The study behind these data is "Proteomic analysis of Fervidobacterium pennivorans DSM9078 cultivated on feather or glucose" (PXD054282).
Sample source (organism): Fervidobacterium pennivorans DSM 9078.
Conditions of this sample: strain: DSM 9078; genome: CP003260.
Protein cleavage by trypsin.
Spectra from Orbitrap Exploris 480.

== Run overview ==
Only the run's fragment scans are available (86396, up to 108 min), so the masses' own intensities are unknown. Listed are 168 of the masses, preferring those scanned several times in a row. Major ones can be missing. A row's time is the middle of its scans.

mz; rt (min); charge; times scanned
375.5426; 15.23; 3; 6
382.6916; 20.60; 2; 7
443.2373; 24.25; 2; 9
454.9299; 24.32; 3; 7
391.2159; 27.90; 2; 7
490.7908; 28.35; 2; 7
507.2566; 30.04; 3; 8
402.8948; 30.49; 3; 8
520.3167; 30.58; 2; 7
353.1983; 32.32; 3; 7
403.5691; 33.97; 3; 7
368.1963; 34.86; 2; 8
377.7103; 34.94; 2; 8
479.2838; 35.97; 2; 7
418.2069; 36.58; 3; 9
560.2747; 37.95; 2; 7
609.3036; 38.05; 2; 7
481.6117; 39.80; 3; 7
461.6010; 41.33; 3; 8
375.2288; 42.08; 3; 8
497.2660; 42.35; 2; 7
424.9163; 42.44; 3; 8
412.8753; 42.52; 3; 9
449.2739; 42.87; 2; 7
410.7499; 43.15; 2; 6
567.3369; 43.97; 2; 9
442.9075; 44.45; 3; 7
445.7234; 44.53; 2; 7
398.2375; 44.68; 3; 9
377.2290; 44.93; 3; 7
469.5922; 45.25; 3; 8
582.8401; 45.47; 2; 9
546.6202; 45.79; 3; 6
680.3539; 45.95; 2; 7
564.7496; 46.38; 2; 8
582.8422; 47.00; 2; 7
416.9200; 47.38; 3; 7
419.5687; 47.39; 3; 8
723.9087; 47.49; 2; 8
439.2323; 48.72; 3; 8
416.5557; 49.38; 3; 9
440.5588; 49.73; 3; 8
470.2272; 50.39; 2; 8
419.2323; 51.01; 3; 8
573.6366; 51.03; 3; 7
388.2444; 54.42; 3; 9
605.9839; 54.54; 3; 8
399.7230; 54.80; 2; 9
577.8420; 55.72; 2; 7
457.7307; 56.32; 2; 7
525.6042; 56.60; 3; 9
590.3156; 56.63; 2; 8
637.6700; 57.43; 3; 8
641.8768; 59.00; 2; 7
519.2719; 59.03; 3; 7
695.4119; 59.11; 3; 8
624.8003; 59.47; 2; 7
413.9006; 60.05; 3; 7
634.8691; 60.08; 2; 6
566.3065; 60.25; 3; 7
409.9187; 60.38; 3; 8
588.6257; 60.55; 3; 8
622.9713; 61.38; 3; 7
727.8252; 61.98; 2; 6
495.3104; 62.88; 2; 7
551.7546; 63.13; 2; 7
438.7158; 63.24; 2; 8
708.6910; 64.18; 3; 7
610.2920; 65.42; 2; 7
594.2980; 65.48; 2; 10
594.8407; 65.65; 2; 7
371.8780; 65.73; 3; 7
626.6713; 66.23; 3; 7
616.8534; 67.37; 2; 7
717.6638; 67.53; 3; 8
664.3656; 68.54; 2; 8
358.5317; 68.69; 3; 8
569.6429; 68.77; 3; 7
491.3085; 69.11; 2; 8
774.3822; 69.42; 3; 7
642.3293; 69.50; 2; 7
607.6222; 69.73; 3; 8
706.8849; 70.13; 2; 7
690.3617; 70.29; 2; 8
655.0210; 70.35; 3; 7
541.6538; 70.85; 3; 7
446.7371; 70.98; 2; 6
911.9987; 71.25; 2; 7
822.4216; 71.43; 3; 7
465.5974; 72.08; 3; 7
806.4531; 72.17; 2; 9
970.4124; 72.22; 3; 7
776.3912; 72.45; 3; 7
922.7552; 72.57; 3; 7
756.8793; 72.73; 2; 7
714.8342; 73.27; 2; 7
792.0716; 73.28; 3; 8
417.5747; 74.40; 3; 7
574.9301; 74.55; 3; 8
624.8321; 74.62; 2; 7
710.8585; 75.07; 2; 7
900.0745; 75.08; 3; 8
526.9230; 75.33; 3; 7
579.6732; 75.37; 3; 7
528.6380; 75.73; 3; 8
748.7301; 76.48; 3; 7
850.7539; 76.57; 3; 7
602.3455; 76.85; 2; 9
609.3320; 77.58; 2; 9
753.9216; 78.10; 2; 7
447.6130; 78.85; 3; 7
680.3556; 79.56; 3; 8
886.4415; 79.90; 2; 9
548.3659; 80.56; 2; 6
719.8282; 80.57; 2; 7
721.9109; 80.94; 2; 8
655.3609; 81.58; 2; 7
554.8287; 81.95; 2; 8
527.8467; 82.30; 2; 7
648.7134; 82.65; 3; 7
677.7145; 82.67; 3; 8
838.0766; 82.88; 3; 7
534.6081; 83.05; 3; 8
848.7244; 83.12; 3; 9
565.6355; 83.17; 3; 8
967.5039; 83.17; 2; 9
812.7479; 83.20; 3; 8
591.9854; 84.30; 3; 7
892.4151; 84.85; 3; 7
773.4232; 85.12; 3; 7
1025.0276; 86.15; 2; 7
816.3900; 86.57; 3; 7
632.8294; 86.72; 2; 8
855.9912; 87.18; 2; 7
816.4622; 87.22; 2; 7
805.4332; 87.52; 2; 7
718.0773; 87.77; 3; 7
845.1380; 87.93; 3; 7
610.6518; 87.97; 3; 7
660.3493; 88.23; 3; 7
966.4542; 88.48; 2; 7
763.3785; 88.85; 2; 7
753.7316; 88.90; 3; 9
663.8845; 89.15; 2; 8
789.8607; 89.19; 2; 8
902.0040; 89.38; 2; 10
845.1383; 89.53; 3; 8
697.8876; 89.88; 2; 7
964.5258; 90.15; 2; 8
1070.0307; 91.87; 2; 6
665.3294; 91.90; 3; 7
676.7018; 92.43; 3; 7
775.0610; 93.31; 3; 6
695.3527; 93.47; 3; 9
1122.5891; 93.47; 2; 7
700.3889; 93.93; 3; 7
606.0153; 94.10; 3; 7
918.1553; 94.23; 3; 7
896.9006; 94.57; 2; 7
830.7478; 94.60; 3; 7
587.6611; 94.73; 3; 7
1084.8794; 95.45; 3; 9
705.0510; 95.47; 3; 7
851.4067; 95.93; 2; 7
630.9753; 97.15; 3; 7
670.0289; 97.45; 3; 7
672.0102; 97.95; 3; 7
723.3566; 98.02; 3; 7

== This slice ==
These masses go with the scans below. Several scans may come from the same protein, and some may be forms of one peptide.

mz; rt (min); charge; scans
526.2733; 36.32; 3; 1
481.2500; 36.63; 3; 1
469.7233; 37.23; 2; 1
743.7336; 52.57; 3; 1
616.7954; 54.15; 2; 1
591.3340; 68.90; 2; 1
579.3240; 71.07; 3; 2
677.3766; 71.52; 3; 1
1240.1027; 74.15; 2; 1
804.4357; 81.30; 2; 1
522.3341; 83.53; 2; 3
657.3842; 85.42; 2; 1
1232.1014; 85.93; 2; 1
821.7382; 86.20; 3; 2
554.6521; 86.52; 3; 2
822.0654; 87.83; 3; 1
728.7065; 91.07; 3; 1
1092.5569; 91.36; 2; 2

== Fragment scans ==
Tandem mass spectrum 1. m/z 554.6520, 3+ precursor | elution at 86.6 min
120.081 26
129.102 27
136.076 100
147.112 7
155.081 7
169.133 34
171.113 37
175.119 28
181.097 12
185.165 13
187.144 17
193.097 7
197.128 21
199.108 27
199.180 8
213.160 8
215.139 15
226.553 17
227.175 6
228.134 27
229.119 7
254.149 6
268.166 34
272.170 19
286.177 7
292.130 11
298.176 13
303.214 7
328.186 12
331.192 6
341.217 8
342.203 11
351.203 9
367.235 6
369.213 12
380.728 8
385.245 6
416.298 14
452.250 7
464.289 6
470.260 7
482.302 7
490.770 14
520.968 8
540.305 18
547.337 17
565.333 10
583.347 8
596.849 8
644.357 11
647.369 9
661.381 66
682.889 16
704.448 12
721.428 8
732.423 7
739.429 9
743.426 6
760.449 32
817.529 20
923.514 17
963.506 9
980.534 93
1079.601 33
Peak assignments: [(175.119, "y1"), (303.214, "y2"), (416.298, "y3"), (547.337, "y4"), (661.381, "y5"), (331.192, "y5(2+)"), (760.449, "y6"), (380.728, "y6(2+)"), (923.514, "y7"), (980.534, "y8"), (490.770, "y8(2+)"), (1079.601, "y9"), (540.305, "y9(2+)"), (596.849, "y10(2+)"), (647.369, "y11(2+)"), (682.889, "y12(2+)"), (732.423, "y13(2+)"), (520.968, "y14(3+)"), (199.108, "b2"), (298.176, "b3"), (369.213, "b4"), (470.260, "b5"), (583.347, "b6"), (739.429, "b8"), (644.357, "y5-17"), (743.426, "y6-17"), (963.506, "y8-17"), (181.097, "b2-18"), (351.203, "b4-18"), (452.250, "b5-18"), (565.333, "b6-18"), (721.428, "b8-18"), (171.113, "a2"), (341.217, "a4"), (169.133, "int PV-28"), (185.165, "int LV-28"), (187.144, "int TL-28"), (197.128, "int PV"), (213.160, "int LV"), (215.139, "int TL"), (268.166, "int PVA"), (286.177, "int ATL"), (385.245, "int VATL"), (136.076, "Y immonium")]
Top candidate: TPVATLVGYVNMLKR
Probability: 0.99
Runners-up: none
Protein: histidine kinase (Ferpe_0987, H9UC54)

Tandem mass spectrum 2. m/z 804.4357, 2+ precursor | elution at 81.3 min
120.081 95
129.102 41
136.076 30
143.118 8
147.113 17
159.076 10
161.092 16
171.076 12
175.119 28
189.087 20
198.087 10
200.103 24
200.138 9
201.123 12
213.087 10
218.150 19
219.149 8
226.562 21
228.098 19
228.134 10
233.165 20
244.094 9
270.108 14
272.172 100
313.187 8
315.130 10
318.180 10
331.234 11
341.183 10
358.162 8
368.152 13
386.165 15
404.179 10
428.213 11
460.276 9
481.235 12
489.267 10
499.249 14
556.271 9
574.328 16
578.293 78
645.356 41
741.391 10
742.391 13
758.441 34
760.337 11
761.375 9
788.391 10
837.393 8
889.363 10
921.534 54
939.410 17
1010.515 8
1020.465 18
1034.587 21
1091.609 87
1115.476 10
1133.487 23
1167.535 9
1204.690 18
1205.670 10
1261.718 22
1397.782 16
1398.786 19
Peak assignments: [(147.113, "y1"), (218.150, "y2"), (331.234, "y3"), (460.276, "y4"), (645.356, "y6"), (758.441, "y7"), (1034.587, "y9"), (1091.609, "y10"), (1204.690, "y11"), (1261.718, "y12"), (189.087, "b2"), (404.179, "b5"), (129.102, "y1-18"), (200.138, "y2-18"), (201.123, "y2-17"), (171.076, "b2-18"), (228.098, "b3-18"), (386.165, "b5-18"), (499.249, "b6-18"), (556.271, "b7-18"), (161.092, "a2"), (228.134, "int GLG"), (315.130, "int ANE"), (428.213, "int IANE"), (136.076, "Y immonium")]
Top candidate: STGTGLGLYIANEIAK
Probability: 0.99
Runners-up: none
Protein: histidine kinase (Ferpe_0987, H9UC54)

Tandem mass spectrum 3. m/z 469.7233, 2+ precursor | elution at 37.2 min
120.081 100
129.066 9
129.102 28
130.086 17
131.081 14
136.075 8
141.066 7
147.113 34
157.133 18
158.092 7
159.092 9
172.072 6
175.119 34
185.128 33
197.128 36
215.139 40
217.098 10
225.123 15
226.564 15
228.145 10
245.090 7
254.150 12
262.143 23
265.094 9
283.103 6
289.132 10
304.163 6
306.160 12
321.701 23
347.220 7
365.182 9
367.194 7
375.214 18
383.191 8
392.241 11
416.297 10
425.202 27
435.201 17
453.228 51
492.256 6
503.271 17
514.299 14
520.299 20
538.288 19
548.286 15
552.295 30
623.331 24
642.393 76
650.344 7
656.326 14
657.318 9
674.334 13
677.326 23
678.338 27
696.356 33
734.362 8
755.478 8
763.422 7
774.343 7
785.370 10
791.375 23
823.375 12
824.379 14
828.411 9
Peak assignments: [(175.119, "y1"), (304.163, "y2"), (435.201, "y3"), (548.286, "y4"), (677.326, "y5"), (791.375, "y6"), (158.092, "y1-17"), (774.343, "y6-17"), (245.090, "b2-17"), (120.081, "F immonium")]
Top candidate: FNELMER
Probability: 0.99
Runners-up: none
Protein: histidine kinase (Ferpe_0987, H9UC54)

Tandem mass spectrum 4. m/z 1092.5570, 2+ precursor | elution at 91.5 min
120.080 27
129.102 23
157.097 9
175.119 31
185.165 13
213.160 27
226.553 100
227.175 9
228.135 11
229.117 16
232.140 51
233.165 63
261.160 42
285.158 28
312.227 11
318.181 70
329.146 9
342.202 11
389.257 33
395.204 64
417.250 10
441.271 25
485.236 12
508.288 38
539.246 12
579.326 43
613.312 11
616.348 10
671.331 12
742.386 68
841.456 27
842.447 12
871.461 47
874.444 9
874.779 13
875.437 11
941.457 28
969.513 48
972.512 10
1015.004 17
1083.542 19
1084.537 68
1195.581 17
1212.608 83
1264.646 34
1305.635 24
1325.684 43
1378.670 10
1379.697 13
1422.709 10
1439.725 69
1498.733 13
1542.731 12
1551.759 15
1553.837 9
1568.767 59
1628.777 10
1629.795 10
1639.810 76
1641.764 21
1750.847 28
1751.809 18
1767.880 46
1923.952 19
Peak assignments: [(175.119, "y1"), (232.140, "y2"), (395.204, "y3"), (508.288, "y4"), (579.326, "y5"), (742.386, "y6"), (841.456, "y7"), (969.513, "y8"), (1084.537, "y9"), (1212.608, "y10"), (1325.684, "y11"), (1439.725, "y12"), (1568.767, "y13"), (1639.810, "y14"), (1767.880, "y15"), (1923.952, "y17"), (261.160, "b2"), (318.181, "b3"), (417.250, "b4"), (616.348, "b6"), (972.512, "b9"), (1195.581, "y10-17"), (1422.709, "y12-17"), (1551.759, "y13-17"), (1750.847, "y15-17"), (875.437, "y15-18(2+)"), (233.165, "a2"), (389.257, "a4"), (1083.542, "prec-18(2+)"), (129.102, "int GV-28"), (157.097, "int GV"), (228.135, "int VQ"), (285.158, "int GVQ"), (329.146, "int QAE"), (485.236, "int ENLQ"), (120.080, "F immonium")]
Top candidate: FIGVQAENLQDQVYALYGR
Probability: 0.99
Runners-up: none
Protein: Outer membrane protein beta-barrel domain-containing protein (Ferpe_0628, H9UB64)

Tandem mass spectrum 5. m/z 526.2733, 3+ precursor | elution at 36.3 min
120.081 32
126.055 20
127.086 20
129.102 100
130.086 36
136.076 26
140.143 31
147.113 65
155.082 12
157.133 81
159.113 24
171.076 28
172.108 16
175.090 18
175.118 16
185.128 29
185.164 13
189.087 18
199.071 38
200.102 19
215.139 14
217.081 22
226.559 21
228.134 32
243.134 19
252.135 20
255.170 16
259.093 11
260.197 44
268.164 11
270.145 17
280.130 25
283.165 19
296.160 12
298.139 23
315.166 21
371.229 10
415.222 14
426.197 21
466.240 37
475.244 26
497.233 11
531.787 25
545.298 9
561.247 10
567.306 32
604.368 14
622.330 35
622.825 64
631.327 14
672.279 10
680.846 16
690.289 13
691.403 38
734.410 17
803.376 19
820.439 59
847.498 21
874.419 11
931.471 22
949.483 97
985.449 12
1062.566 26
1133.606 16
Peak assignments: [(147.113, "y1"), (260.197, "y2"), (604.368, "y5"), (691.403, "y6"), (820.439, "y7"), (949.483, "y8"), (475.244, "y8(2+)"), (1062.566, "y9"), (531.787, "y9(2+)"), (1133.606, "y10"), (567.306, "y10(2+)"), (217.081, "b2"), (129.102, "y1-18"), (130.086, "y1-17"), (371.229, "y3-18"), (931.471, "y8-18"), (466.240, "y8-18(2+)"), (622.330, "y11-18(2+)"), (622.825, "y11-17(2+)"), (199.071, "b2-18"), (298.139, "b3-18"), (426.197, "b4-18"), (497.233, "b5-18"), (189.087, "a2"), (157.133, "int AI-28"), (172.108, "int QA-28"), (185.128, "int AI"), (200.102, "int QA"), (215.139, "int IE-28"), (228.134, "int VQ"), (243.134, "int IE"), (259.093, "int EE"), (315.166, "int SVQ")]
Top candidate: ESVQAIEESSKEIK
Probability: 0.99
Runners-up: none
Protein: histidine kinase (Ferpe_0987, H9UC54)

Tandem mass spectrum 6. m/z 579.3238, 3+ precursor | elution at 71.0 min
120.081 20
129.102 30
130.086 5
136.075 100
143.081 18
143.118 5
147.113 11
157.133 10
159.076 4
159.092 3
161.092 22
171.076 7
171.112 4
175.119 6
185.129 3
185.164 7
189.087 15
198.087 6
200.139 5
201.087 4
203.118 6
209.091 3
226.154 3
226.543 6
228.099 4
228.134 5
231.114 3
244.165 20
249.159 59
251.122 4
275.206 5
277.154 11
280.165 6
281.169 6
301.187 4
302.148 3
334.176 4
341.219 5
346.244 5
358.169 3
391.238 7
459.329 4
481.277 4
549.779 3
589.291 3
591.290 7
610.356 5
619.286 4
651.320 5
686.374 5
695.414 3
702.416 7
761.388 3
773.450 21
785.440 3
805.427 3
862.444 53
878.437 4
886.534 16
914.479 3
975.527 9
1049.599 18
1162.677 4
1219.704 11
Against scan 2, the neutral mass is about 128.09 Da heavier. The peaks in common include scan 2's b2 and y1. Moved by the same mass: that scan's y2 to 346.244 (y3 here), y3 to 459.329 (y4 here), y6 to 773.450 (y7 here), y7 to 886.534 (y8 here), y9 to 1162.677 (y10 here).
Peak assignments: [(147.113, "y1"), (275.206, "y2"), (346.244, "y3"), (459.329, "y4"), (702.416, "y6"), (773.450, "y7"), (886.534, "y8"), (1049.599, "y9"), (1162.677, "y10"), (1219.704, "y11"), (610.356, "y11(2+)"), (695.414, "y13(2+)"), (189.087, "b2"), (129.102, "y1-18"), (130.086, "y1-17"), (171.076, "b2-18"), (228.099, "b3-18"), (161.092, "a2"), (143.118, "int GL-28"), (157.133, "int IA-28"), (159.076, "int TG"), (171.112, "int GL"), (185.129, "int IA"), (200.139, "int AK"), (228.134, "int GLG"), (249.159, "int LY-28"), (277.154, "int LY"), (334.176, "int GLY"), (341.219, "int GLGL"), (136.075, "Y immonium")]
Top candidate: STGTGLGLYIANEIAKK
Probability: 0.99
Runners-up: none
Protein: histidine kinase (Ferpe_0987, H9UC54)

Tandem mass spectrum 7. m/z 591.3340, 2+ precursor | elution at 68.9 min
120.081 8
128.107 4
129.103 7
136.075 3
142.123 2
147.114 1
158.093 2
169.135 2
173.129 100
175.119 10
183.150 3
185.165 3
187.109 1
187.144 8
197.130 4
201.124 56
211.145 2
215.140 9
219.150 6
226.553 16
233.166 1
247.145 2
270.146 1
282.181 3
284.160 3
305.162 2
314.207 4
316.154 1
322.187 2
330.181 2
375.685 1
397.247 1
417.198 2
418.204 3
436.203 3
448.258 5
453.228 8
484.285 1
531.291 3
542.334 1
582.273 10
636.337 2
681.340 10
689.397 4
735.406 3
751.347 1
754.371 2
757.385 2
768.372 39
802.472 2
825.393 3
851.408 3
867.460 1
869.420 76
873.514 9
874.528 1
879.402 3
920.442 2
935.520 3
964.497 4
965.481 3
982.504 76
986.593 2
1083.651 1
Peak assignments: [(147.114, "y1"), (448.258, "y4"), (636.337, "y6"), (735.406, "y7"), (935.520, "y9"), (247.145, "b2"), (129.103, "y1-18"), (187.109, "y2-17"), (531.291, "y5-18"), (330.181, "b3-18"), (219.150, "a2"), (120.081, "F immonium")]
Top candidate: FVTVVSTPFGK
Probability: 0.50
Runners-up: none
Protein: histidine kinase (Ferpe_0987, H9UC54), if the peptide is right
Likely interfering peptide: TVITSVEMFR (2+, m/z 591.81): y1 175.119, b2 201.124, b3 314.207, y2 322.187, y3 453.228, y4 582.273, y5 681.340, y6 768.372, y7 869.420, y8 982.504

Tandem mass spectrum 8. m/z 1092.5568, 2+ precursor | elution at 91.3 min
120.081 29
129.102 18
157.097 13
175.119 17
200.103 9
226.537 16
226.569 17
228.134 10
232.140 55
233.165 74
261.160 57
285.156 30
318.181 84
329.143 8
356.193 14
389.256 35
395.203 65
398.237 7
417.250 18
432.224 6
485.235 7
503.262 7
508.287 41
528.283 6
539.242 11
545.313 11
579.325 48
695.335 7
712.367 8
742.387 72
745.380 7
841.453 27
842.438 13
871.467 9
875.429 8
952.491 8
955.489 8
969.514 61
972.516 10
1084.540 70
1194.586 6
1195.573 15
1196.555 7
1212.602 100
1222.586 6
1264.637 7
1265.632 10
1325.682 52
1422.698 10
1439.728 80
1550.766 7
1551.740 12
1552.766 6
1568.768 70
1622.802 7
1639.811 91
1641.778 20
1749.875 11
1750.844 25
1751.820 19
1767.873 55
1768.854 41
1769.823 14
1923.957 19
Same precursor as scan 4 and at about the same time. Shared peaks include that scan's y9, y10, y11, y12, y13, y14, y15 and y17.
Peak assignments: [(175.119, "y1"), (232.140, "y2"), (395.203, "y3"), (508.287, "y4"), (579.325, "y5"), (742.387, "y6"), (841.453, "y7"), (969.514, "y8"), (1084.540, "y9"), (1212.602, "y10"), (1325.682, "y11"), (1439.728, "y12"), (1568.768, "y13"), (1639.811, "y14"), (1767.873, "y15"), (1923.957, "y17"), (261.160, "b2"), (318.181, "b3"), (417.250, "b4"), (545.313, "b5"), (745.380, "b7"), (972.516, "b9"), (952.491, "y8-17"), (1194.586, "y10-18"), (1195.573, "y10-17"), (1422.698, "y12-17"), (1550.766, "y13-18"), (1551.740, "y13-17"), (1750.844, "y15-17"), (875.429, "y15-18(2+)"), (528.283, "b5-17"), (955.489, "b9-17"), (233.165, "a2"), (389.256, "a4"), (129.102, "int GV-28"), (157.097, "int GV"), (200.103, "int QA"), (228.134, "int VQ"), (285.156, "int GVQ"), (329.143, "int QAE"), (356.193, "int NLQ"), (398.237, "int IGVQ"), (485.235, "int ENLQ"), (120.081, "F immonium")]
Top candidate: FIGVQAENLQDQVYALYGR
Probability: 0.99
Runners-up: none
Protein: Outer membrane protein beta-barrel domain-containing protein (Ferpe_0628, H9UB64)

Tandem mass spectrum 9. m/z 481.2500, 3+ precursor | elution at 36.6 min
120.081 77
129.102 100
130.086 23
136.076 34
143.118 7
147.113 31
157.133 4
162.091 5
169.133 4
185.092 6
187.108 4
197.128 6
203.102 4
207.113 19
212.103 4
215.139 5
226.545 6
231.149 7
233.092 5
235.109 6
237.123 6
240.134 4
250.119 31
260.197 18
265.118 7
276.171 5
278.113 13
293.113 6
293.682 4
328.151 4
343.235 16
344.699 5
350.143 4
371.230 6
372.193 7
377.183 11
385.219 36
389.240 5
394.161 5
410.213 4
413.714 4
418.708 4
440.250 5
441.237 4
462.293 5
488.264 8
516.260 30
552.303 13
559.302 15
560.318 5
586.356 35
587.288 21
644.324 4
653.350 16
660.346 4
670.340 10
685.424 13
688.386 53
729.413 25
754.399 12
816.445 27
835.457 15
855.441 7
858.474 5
Peak assignments: [(147.113, "y1"), (260.197, "y2"), (389.240, "y3"), (552.303, "y4"), (653.350, "y5"), (754.399, "y6"), (855.441, "y7"), (385.219, "b3"), (516.260, "b4"), (129.102, "y1-18"), (130.086, "y1-17"), (371.230, "y3-18"), (120.081, "b2-17(2+)"), (250.119, "b4-17(2+)"), (670.340, "b6-18"), (488.264, "a4"), (185.092, "int TT-18"), (203.102, "int TT"), (237.123, "int TY-28"), (265.118, "int TY"), (293.113, "int YE"), (394.161, "int TYE"), (136.076, "Y immonium")]
Top candidate: RVEMATTTYELK
Probability: 0.99
Runners-up: none
Protein: histidine kinase (Ferpe_0987, H9UC54)

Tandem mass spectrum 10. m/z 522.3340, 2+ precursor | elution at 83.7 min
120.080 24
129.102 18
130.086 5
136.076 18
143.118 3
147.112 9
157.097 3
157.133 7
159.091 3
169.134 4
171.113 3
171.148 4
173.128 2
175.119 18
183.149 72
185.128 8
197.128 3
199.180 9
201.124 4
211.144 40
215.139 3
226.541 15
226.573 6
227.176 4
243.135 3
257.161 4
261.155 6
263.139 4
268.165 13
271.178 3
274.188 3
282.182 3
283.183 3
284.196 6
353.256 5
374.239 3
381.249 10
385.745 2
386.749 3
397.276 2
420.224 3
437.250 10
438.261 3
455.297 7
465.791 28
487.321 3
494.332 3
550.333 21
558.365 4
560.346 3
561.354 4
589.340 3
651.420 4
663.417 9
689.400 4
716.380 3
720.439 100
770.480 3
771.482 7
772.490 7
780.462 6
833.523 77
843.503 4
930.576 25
Peak assignments: [(175.119, "y1"), (274.188, "y2"), (437.250, "y3"), (550.333, "y4"), (663.417, "y5"), (720.439, "y6"), (833.523, "y7"), (930.576, "y8"), (465.791, "y8(2+)"), (211.144, "b2"), (381.249, "b4"), (494.332, "b5"), (770.480, "b7"), (257.161, "y2-17"), (420.224, "y3-17"), (183.149, "a2"), (353.256, "a4"), (143.118, "int LG-28"), (171.113, "int LG"), (199.180, "int LL-28"), (227.176, "int LL"), (263.139, "int YV"), (268.165, "int PLG"), (284.196, "int LGL"), (136.076, "Y immonium")]
Top candidate: LPLGLLYVR
Probability: 0.99
Runners-up: none
Protein: Outer membrane protein beta-barrel domain-containing protein (Ferpe_0628, H9UB64)

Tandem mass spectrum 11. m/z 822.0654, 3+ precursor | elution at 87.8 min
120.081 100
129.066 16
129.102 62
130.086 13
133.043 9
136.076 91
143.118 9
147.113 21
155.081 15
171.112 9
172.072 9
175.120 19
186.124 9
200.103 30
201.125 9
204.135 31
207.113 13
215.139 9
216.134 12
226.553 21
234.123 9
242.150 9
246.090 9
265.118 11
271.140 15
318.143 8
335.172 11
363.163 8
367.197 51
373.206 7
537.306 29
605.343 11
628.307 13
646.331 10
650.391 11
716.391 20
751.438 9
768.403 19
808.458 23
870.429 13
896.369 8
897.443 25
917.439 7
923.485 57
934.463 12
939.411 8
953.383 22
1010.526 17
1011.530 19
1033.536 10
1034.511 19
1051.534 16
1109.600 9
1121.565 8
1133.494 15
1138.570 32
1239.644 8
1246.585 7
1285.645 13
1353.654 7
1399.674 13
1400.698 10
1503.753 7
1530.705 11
Peak assignments: [(147.113, "y1"), (204.135, "y2"), (367.197, "y3"), (537.306, "y5"), (650.391, "y6"), (751.438, "y7"), (808.458, "y8"), (923.485, "y9"), (1051.534, "y10"), (1138.570, "y11"), (1285.645, "y12"), (1399.674, "y13"), (1530.705, "y14"), (129.066, "b2"), (200.103, "b3"), (363.163, "b4"), (934.463, "b10"), (129.102, "y1-18"), (130.086, "y1-17"), (186.124, "y2-18"), (1033.536, "y10-18"), (1034.511, "y10-17"), (917.439, "b10-17"), (335.172, "a4"), (143.118, "int LG-28"), (171.112, "int LG"), (172.072, "int GN"), (201.125, "int TV"), (215.139, "int TL"), (246.090, "int MN"), (265.118, "int YT"), (271.140, "int VGN"), (120.081, "F immonium"), (136.076, "Y immonium")]
Top candidate: GAAYTTVGNVMNFSQN[Deamidated]GTLGIYGK
Probability: 0.99
Runners-up: none
Protein: Outer membrane protein beta-barrel domain-containing protein (Ferpe_0628, H9UB64)

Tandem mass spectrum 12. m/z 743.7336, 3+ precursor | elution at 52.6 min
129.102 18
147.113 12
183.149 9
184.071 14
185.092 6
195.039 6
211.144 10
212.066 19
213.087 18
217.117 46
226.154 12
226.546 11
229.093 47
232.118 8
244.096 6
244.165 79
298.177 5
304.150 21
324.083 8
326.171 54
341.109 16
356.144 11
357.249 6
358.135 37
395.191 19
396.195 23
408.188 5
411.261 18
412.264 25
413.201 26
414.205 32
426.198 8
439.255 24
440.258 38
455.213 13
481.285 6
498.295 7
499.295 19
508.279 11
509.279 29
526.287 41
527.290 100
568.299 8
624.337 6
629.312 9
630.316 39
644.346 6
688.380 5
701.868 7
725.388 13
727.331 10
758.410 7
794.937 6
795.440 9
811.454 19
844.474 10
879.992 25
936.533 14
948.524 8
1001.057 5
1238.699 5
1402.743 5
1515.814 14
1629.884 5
Peak assignments: [(147.113, "y1"), (244.165, "y2"), (357.249, "y3"), (811.454, "y7"), (1238.699, "y11"), (688.380, "y12(2+)"), (794.937, "y14(2+)"), (844.474, "y15(2+)"), (879.992, "y16(2+)"), (936.533, "y17(2+)"), (1001.057, "y18(2+)"), (229.093, "b2"), (358.135, "b3"), (129.102, "y1-18"), (226.154, "y2-18"), (212.066, "b2-17"), (341.109, "b3-17"), (356.144, "int PEE"), (439.255, "int EVIP"), (455.213, "int PEEV"), (568.299, "int PEEVI"), (795.440, "y14(2+) 13C")]
Top candidate: NNEIAVVNHGEKIPEEVIPK
Probability: 0.99
Runners-up: none
Protein: histidine kinase (Ferpe_0987, H9UC54)

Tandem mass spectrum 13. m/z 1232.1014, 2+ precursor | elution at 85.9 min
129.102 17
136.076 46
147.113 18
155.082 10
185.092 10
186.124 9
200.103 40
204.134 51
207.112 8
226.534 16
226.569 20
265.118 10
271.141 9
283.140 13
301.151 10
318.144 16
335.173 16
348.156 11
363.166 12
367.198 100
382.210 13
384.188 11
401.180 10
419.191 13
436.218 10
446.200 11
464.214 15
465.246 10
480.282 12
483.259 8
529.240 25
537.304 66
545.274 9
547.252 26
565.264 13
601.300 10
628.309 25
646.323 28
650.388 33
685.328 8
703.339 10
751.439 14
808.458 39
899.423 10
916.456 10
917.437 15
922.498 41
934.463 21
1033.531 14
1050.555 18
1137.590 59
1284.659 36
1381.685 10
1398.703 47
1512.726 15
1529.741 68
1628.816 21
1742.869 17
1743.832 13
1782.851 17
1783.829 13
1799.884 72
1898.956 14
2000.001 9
Against scan 11, this peptide measures about 0.99 Da lighter. Shared peaks include that scan's b10, y1, y2, y3, y5, y6, y7 and y8. Shifted by that mass: that scan's y9 to 922.498, y10 to 1050.555, y11 to 1137.590, y12 to 1284.659, y13 to 1398.703.
Peak assignments: [(147.113, "y1"), (204.134, "y2"), (367.198, "y3"), (480.282, "y4"), (537.304, "y5"), (650.388, "y6"), (751.439, "y7"), (808.458, "y8"), (922.498, "y9"), (1050.555, "y10"), (1137.590, "y11"), (1284.659, "y12"), (1398.703, "y13"), (1529.741, "y14"), (1628.816, "y15"), (1742.869, "y16"), (1799.884, "y17"), (1898.956, "y18"), (2000.001, "y19"), (200.103, "b3"), (363.166, "b4"), (464.214, "b5"), (565.264, "b6"), (934.463, "b10"), (129.102, "y1-18"), (186.124, "y2-18"), (1033.531, "y10-17"), (1381.685, "y13-17"), (1512.726, "y14-17"), (1782.851, "y17-17"), (446.200, "b5-18"), (547.252, "b6-18"), (646.323, "b7-18"), (703.339, "b8-18"), (916.456, "b10-18"), (917.437, "b10-17"), (335.173, "a4"), (436.218, "a5"), (265.118, "int YT"), (271.141, "int VGN"), (401.180, "int QNGT"), (136.076, "Y immonium")]
Top candidate: GAAYTTVGNVMNFSQNGTLGIYGK
Probability: 0.99
Runners-up: none
Protein: Outer membrane protein beta-barrel domain-containing protein (Ferpe_0628, H9UB64)

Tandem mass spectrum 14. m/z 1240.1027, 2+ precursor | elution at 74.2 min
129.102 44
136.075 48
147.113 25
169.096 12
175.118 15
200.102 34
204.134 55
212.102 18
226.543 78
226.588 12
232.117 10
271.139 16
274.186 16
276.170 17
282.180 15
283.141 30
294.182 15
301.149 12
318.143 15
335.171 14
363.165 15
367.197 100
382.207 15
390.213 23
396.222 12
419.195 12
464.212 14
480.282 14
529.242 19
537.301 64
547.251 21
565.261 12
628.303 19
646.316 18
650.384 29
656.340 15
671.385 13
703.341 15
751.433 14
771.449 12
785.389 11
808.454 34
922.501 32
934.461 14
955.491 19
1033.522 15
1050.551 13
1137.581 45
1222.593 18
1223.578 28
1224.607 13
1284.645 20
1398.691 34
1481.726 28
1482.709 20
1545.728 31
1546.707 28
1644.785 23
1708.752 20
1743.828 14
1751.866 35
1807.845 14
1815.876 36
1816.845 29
Relative to scan 13, this peptide measures about 16.00 Da heavier. Recurring here: scan 13's y6, y7, y8, y9, y10, y11, y12 and y13. Moved by the same mass: that scan's y14 to 1545.728, y15 to 1644.785, y17 to 1815.876.
Peak assignments: [(147.113, "y1"), (204.134, "y2"), (367.197, "y3"), (480.282, "y4"), (537.301, "y5"), (650.384, "y6"), (751.433, "y7"), (808.454, "y8"), (922.501, "y9"), (1050.551, "y10"), (1137.581, "y11"), (1284.645, "y12"), (1398.691, "y13"), (1545.728, "y14"), (1644.785, "y15"), (1815.876, "y17"), (200.102, "b3"), (363.165, "b4"), (464.212, "b5"), (565.261, "b6"), (934.461, "b10"), (129.102, "y1-18"), (1033.522, "y10-17"), (1481.726, "y14-64"), (1751.866, "y17-64"), (547.251, "b6-18"), (646.316, "b7-18"), (703.341, "b8-18"), (335.171, "a4"), (271.139, "int VGN"), (136.075, "Y immonium")]
Top candidate: GAAYTTVGNVM[Oxidation]NFSQNGTLGIYGK
Probability: 0.99
Runners-up: none
Protein: Outer membrane protein beta-barrel domain-containing protein (Ferpe_0628, H9UB64)

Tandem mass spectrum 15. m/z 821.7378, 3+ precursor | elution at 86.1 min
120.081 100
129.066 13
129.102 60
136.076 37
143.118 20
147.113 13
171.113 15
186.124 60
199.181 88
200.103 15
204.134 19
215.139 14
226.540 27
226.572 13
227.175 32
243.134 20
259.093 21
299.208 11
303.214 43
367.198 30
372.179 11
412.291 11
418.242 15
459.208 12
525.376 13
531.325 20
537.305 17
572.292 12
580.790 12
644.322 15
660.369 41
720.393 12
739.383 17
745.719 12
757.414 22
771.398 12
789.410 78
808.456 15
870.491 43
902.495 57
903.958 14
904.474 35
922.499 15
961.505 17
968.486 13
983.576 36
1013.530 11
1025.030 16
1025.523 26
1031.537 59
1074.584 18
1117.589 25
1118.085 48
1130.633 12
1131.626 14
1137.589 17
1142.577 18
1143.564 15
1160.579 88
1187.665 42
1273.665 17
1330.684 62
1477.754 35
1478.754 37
The same neutral mass as scan 13, at another charge and at about the same time. The peaks in common include that scan's b3, y1, y2, y3, y5, y8, y9 and y11.
Peak assignments: [(147.113, "y1"), (204.134, "y2"), (367.198, "y3"), (537.305, "y5"), (808.456, "y8"), (922.499, "y9"), (1137.589, "y11"), (129.066, "b2"), (200.103, "b3"), (129.102, "y1-18"), (186.124, "y2-18"), (120.081, "F immonium"), (136.076, "Y immonium")]
Top candidate: GAAYTTVGNVMNFSQNGTLGIYGK
Probability: 0.90
Runners-up: none
Protein: Outer membrane protein beta-barrel domain-containing protein (Ferpe_0628, H9UB64)
Likely interfering peptide: IIGKLESEIFGIEEIEEIDRK (3+, m/z 820.78): b2 227.175, y2 303.214, b4 412.291, y3 418.242, b5 525.376, y4 531.325, y5 660.369, y6 789.410, b8 870.491, y7 902.495, b9 983.576, y8 1031.537, y9 1160.579, b11 1187.665, y10 1273.665, y11 1330.684, y12 1477.754

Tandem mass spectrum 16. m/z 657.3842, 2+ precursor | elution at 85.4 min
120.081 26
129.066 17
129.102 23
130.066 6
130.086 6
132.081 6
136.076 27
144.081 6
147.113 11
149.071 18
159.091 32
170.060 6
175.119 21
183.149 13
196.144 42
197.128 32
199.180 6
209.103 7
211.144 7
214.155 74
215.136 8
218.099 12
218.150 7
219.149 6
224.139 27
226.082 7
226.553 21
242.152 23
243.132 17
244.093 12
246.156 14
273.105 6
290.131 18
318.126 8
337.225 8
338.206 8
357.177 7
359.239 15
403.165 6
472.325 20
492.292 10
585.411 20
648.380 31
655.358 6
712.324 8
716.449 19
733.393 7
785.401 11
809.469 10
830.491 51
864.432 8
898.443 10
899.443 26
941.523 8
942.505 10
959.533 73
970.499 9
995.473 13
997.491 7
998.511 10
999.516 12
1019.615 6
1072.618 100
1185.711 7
Peak assignments: [(175.119, "y1"), (246.156, "y2"), (359.239, "y3"), (472.325, "y4"), (585.411, "y5"), (716.449, "y6"), (830.491, "y7"), (959.533, "y8"), (1072.618, "y9"), (1185.711, "y10"), (242.152, "b2"), (941.523, "y8-18"), (942.505, "y8-17"), (224.139, "b2-18"), (337.225, "b3-18"), (338.206, "b3-17"), (214.155, "a2"), (648.380, "prec-18(2+)"), (226.082, "int EN-18"), (243.132, "int IE"), (244.093, "int EN"), (357.177, "int IEN")]
Top candidate: QIIENMLLIAR
Probability: 0.99
Runners-up: none
Protein: histidine kinase (Ferpe_0987, H9UC54)

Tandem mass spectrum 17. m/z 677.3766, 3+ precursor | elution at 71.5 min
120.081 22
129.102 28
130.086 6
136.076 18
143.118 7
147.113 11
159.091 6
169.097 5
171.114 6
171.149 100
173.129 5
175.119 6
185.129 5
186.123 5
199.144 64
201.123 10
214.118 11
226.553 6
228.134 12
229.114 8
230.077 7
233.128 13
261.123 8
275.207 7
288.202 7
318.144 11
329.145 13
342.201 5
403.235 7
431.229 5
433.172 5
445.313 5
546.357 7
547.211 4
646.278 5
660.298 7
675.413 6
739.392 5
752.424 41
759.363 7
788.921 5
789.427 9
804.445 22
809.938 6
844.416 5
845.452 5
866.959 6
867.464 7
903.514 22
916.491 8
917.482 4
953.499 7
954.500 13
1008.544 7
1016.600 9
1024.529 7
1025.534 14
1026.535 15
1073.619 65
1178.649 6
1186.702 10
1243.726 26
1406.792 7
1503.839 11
Peak assignments: [(147.113, "y1"), (275.207, "y2"), (445.313, "y4"), (546.357, "y5"), (804.445, "y7"), (903.514, "y8"), (1016.600, "y9"), (1073.619, "y10"), (1186.702, "y11"), (1243.726, "y12"), (1406.792, "y13"), (1503.839, "y14"), (752.424, "y14(2+)"), (809.938, "y15(2+)"), (866.959, "y16(2+)"), (916.491, "y17(2+)"), (199.144, "b2"), (844.416, "b8"), (129.102, "y1-18"), (130.086, "y1-17"), (171.149, "a2"), (143.118, "int GI-28"), (171.114, "int GI"), (186.123, "int VN-28"), (214.118, "int VN"), (228.134, "int GIG"), (230.077, "int ND"), (233.128, "int PY-28"), (261.123, "int PY"), (318.144, "int PYG"), (329.145, "int VND"), (342.201, "int LVE"), (431.229, "int PYGI"), (433.172, "int DPYG"), (136.076, "Y immonium"), (867.464, "y16(2+) 13C")]
Top candidate: VVVNDPYGIGLVEETGLKK
Probability: 0.99
Runners-up: none
Protein: histidine kinase (Ferpe_0987, H9UC54)

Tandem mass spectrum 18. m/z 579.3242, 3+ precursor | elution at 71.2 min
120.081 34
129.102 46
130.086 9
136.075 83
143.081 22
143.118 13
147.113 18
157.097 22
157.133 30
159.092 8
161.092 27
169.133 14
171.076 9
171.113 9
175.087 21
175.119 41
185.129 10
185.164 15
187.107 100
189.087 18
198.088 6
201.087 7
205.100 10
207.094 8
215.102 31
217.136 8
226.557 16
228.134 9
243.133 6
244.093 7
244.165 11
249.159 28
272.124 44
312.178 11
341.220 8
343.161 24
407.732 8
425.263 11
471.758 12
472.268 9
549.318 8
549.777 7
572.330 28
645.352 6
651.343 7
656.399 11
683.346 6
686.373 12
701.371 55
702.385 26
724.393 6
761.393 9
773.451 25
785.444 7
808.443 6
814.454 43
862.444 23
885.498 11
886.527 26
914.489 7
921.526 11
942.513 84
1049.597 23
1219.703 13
Same precursor as scan 6 and at about the same time. The peaks in common include scan 6's b2, y1, y7, y8, y9 and y11.
Peak assignments: [(147.113, "y1"), (773.451, "y7"), (886.527, "y8"), (1049.597, "y9"), (1219.703, "y11"), (189.087, "b2"), (129.102, "y1-18"), (130.086, "y1-17"), (171.076, "b2-18"), (161.092, "a2"), (136.075, "Y immonium")]
Top candidate: STGTGLGLYIANEIAKK
Probability: 0.90
Runners-up: none
Protein: histidine kinase (Ferpe_0987, H9UC54)

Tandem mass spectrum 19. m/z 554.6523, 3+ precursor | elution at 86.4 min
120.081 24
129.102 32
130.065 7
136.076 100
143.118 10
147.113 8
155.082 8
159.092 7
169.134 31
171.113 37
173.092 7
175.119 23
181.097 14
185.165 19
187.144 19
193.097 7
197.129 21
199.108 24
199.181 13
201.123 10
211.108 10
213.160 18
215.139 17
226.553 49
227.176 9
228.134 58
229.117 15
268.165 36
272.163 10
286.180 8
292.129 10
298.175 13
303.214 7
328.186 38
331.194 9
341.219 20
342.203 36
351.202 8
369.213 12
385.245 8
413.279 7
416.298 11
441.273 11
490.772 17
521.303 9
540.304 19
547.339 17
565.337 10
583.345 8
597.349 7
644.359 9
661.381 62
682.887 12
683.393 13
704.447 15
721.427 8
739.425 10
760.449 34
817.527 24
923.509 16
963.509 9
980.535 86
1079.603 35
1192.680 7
Same precursor as scan 1 and at about the same time. Recurring here: scan 1's y5(2+), y6, y7, y8, y8(2+), y9, y9(2+) and y12(2+).
Peak assignments: [(175.119, "y1"), (303.214, "y2"), (416.298, "y3"), (547.339, "y4"), (661.381, "y5"), (331.194, "y5(2+)"), (760.449, "y6"), (923.509, "y7"), (980.535, "y8"), (490.772, "y8(2+)"), (1079.603, "y9"), (540.304, "y9(2+)"), (1192.680, "y10"), (682.887, "y12(2+)"), (199.108, "b2"), (298.175, "b3"), (369.213, "b4"), (583.345, "b6"), (644.359, "y5-17"), (963.509, "y8-17"), (181.097, "b2-18"), (351.202, "b4-18"), (565.337, "b6-18"), (721.427, "b8-18"), (171.113, "a2"), (341.219, "a4"), (155.082, "int AT-18"), (169.134, "int PV-28"), (173.092, "int AT"), (185.165, "int LV-28"), (187.144, "int TL-28"), (197.129, "int PV"), (213.160, "int LV"), (215.139, "int TL"), (268.165, "int PVA"), (385.245, "int VATL"), (136.076, "Y immonium"), (683.393, "y12(2+) 13C")]
Top candidate: TPVATLVGYVNMLKR
Probability: 0.99
Runners-up: none
Protein: histidine kinase (Ferpe_0987, H9UC54)

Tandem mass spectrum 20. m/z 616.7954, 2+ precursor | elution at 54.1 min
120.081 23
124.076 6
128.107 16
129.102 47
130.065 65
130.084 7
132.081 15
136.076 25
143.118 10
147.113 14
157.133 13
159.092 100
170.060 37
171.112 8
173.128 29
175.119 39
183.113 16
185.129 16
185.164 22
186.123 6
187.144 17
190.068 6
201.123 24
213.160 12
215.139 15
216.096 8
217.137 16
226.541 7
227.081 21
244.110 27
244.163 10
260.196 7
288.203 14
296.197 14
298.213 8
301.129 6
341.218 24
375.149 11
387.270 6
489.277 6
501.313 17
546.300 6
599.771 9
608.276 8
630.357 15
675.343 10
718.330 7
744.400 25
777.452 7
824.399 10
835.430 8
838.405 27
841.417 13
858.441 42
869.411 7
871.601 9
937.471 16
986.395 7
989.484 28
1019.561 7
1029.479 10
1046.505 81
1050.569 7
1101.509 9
Peak assignments: [(175.119, "y1"), (288.203, "y2"), (387.270, "y3"), (501.313, "y4"), (630.357, "y5"), (744.400, "y6"), (858.441, "y7"), (989.484, "y8"), (1046.505, "y9"), (244.110, "b2"), (375.149, "b3"), (841.417, "y7-17"), (1029.479, "y9-17"), (159.092, "W immonium")]
Top candidate: WGMNNENVLR
Probability: 0.99
Runners-up: none
Protein: histidine kinase (Ferpe_0987, H9UC54)

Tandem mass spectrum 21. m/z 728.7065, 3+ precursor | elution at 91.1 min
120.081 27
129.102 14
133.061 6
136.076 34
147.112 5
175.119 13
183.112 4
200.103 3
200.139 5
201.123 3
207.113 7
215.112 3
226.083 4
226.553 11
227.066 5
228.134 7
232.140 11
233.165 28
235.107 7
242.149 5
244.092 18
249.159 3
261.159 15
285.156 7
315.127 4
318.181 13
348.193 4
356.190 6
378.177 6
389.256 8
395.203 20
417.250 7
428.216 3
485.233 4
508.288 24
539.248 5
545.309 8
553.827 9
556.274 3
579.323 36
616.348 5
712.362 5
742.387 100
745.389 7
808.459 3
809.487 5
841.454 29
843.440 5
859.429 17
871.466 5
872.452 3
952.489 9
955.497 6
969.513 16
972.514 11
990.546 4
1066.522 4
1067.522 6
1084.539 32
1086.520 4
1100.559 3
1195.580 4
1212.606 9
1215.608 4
The same neutral mass as scan 8, at another charge and at about the same time. Recurring here: scan 8's y3, y4, y5, y6, y7, y8, y9 and y10.
Peak assignments: [(175.119, "y1"), (232.140, "y2"), (395.203, "y3"), (508.288, "y4"), (579.323, "y5"), (742.387, "y6"), (841.454, "y7"), (969.513, "y8"), (1084.539, "y9"), (1212.606, "y10"), (261.159, "b2"), (318.181, "b3"), (417.250, "b4"), (545.309, "b5"), (616.348, "b6"), (745.389, "b7"), (859.429, "b8"), (972.514, "b9"), (1100.559, "b10"), (1215.608, "b11"), (215.112, "y2-17"), (378.177, "y3-17"), (952.489, "y8-17"), (1066.522, "y9-18"), (1067.522, "y9-17"), (1195.580, "y10-17"), (955.497, "b9-17"), (233.165, "a2"), (389.256, "a4"), (200.103, "int QA"), (200.139, "int VQ-28"), (207.113, "int YA-28"), (226.083, "int EN-18"), (228.134, "int VQ"), (235.107, "int YA"), (242.149, "int LQ"), (244.092, "int EN"), (285.156, "int GVQ"), (348.193, "int YAL"), (356.190, "int NLQ"), (428.216, "int VQAE"), (485.233, "int ENLQ"), (120.081, "F immonium"), (136.076, "Y immonium")]
Top candidate: FIGVQAENLQDQVYALYGR
Probability: 0.99
Runners-up: none
Protein: Outer membrane protein beta-barrel domain-containing protein (Ferpe_0628, H9UB64)

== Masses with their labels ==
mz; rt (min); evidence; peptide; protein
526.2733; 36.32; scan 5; ESVQAIEESSKEIK; histidine kinase (H9UC54)
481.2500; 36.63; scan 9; RVEMATTTYELK; histidine kinase (H9UC54)
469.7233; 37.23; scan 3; FNELMER; histidine kinase (H9UC54)
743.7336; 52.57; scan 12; NNEIAVVNHGEKIPEEVIPK; histidine kinase (H9UC54)
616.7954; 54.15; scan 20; WGMNNENVLR; histidine kinase (H9UC54)
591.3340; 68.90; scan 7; FVTVVSTPFGK (only a guess); histidine kinase (H9UC54), if the peptide is right
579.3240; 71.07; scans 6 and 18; STGTGLGLYIANEIAKK; histidine kinase (H9UC54)
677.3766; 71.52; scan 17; VVVNDPYGIGLVEETGLKK; histidine kinase (H9UC54)
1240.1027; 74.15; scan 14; GAAYTTVGNVM[Oxidation]NFSQNGTLGIYGK; Outer membrane protein beta-barrel domain-containing protein (H9UB64)
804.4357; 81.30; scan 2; STGTGLGLYIANEIAK; histidine kinase (H9UC54)
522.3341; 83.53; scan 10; LPLGLLYVR; Outer membrane protein beta-barrel domain-containing protein (H9UB64)
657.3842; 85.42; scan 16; QIIENMLLIAR; histidine kinase (H9UC54)
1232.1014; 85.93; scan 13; GAAYTTVGNVMNFSQNGTLGIYGK; Outer membrane protein beta-barrel domain-containing protein (H9UB64)
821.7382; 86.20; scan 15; GAAYTTVGNVMNFSQNGTLGIYGK; Outer membrane protein beta-barrel domain-containing protein (H9UB64)
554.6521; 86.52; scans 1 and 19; TPVATLVGYVNMLKR; histidine kinase (H9UC54)
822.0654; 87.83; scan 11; GAAYTTVGNVMNFSQN[Deamidated]GTLGIYGK; Outer membrane protein beta-barrel domain-containing protein (H9UB64)
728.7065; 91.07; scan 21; FIGVQAENLQDQVYALYGR; Outer membrane protein beta-barrel domain-containing protein (H9UB64)
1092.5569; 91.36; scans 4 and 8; FIGVQAENLQDQVYALYGR; Outer membrane protein beta-barrel domain-containing protein (H9UB64)

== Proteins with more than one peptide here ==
- Scans 1, 2, 3, 5, 6, 9, 12, 16, 17, 18, 19 and 20: 10 peptides of histidine kinase (Ferpe_0987, H9UC54). These scans cover residues 80-98, 176-187, 193-199, 220-269, 342-361 and 372-388 of its 409 residues. Scan 7 may belong here too.
- Scans 4, 8, 10, 11, 13, 14, 15 and 21: 3 peptides of Outer membrane protein beta-barrel domain-containing protein (Ferpe_0628, H9UB64). These scans cover residues 20-38 and 79-111 of its 155 residues.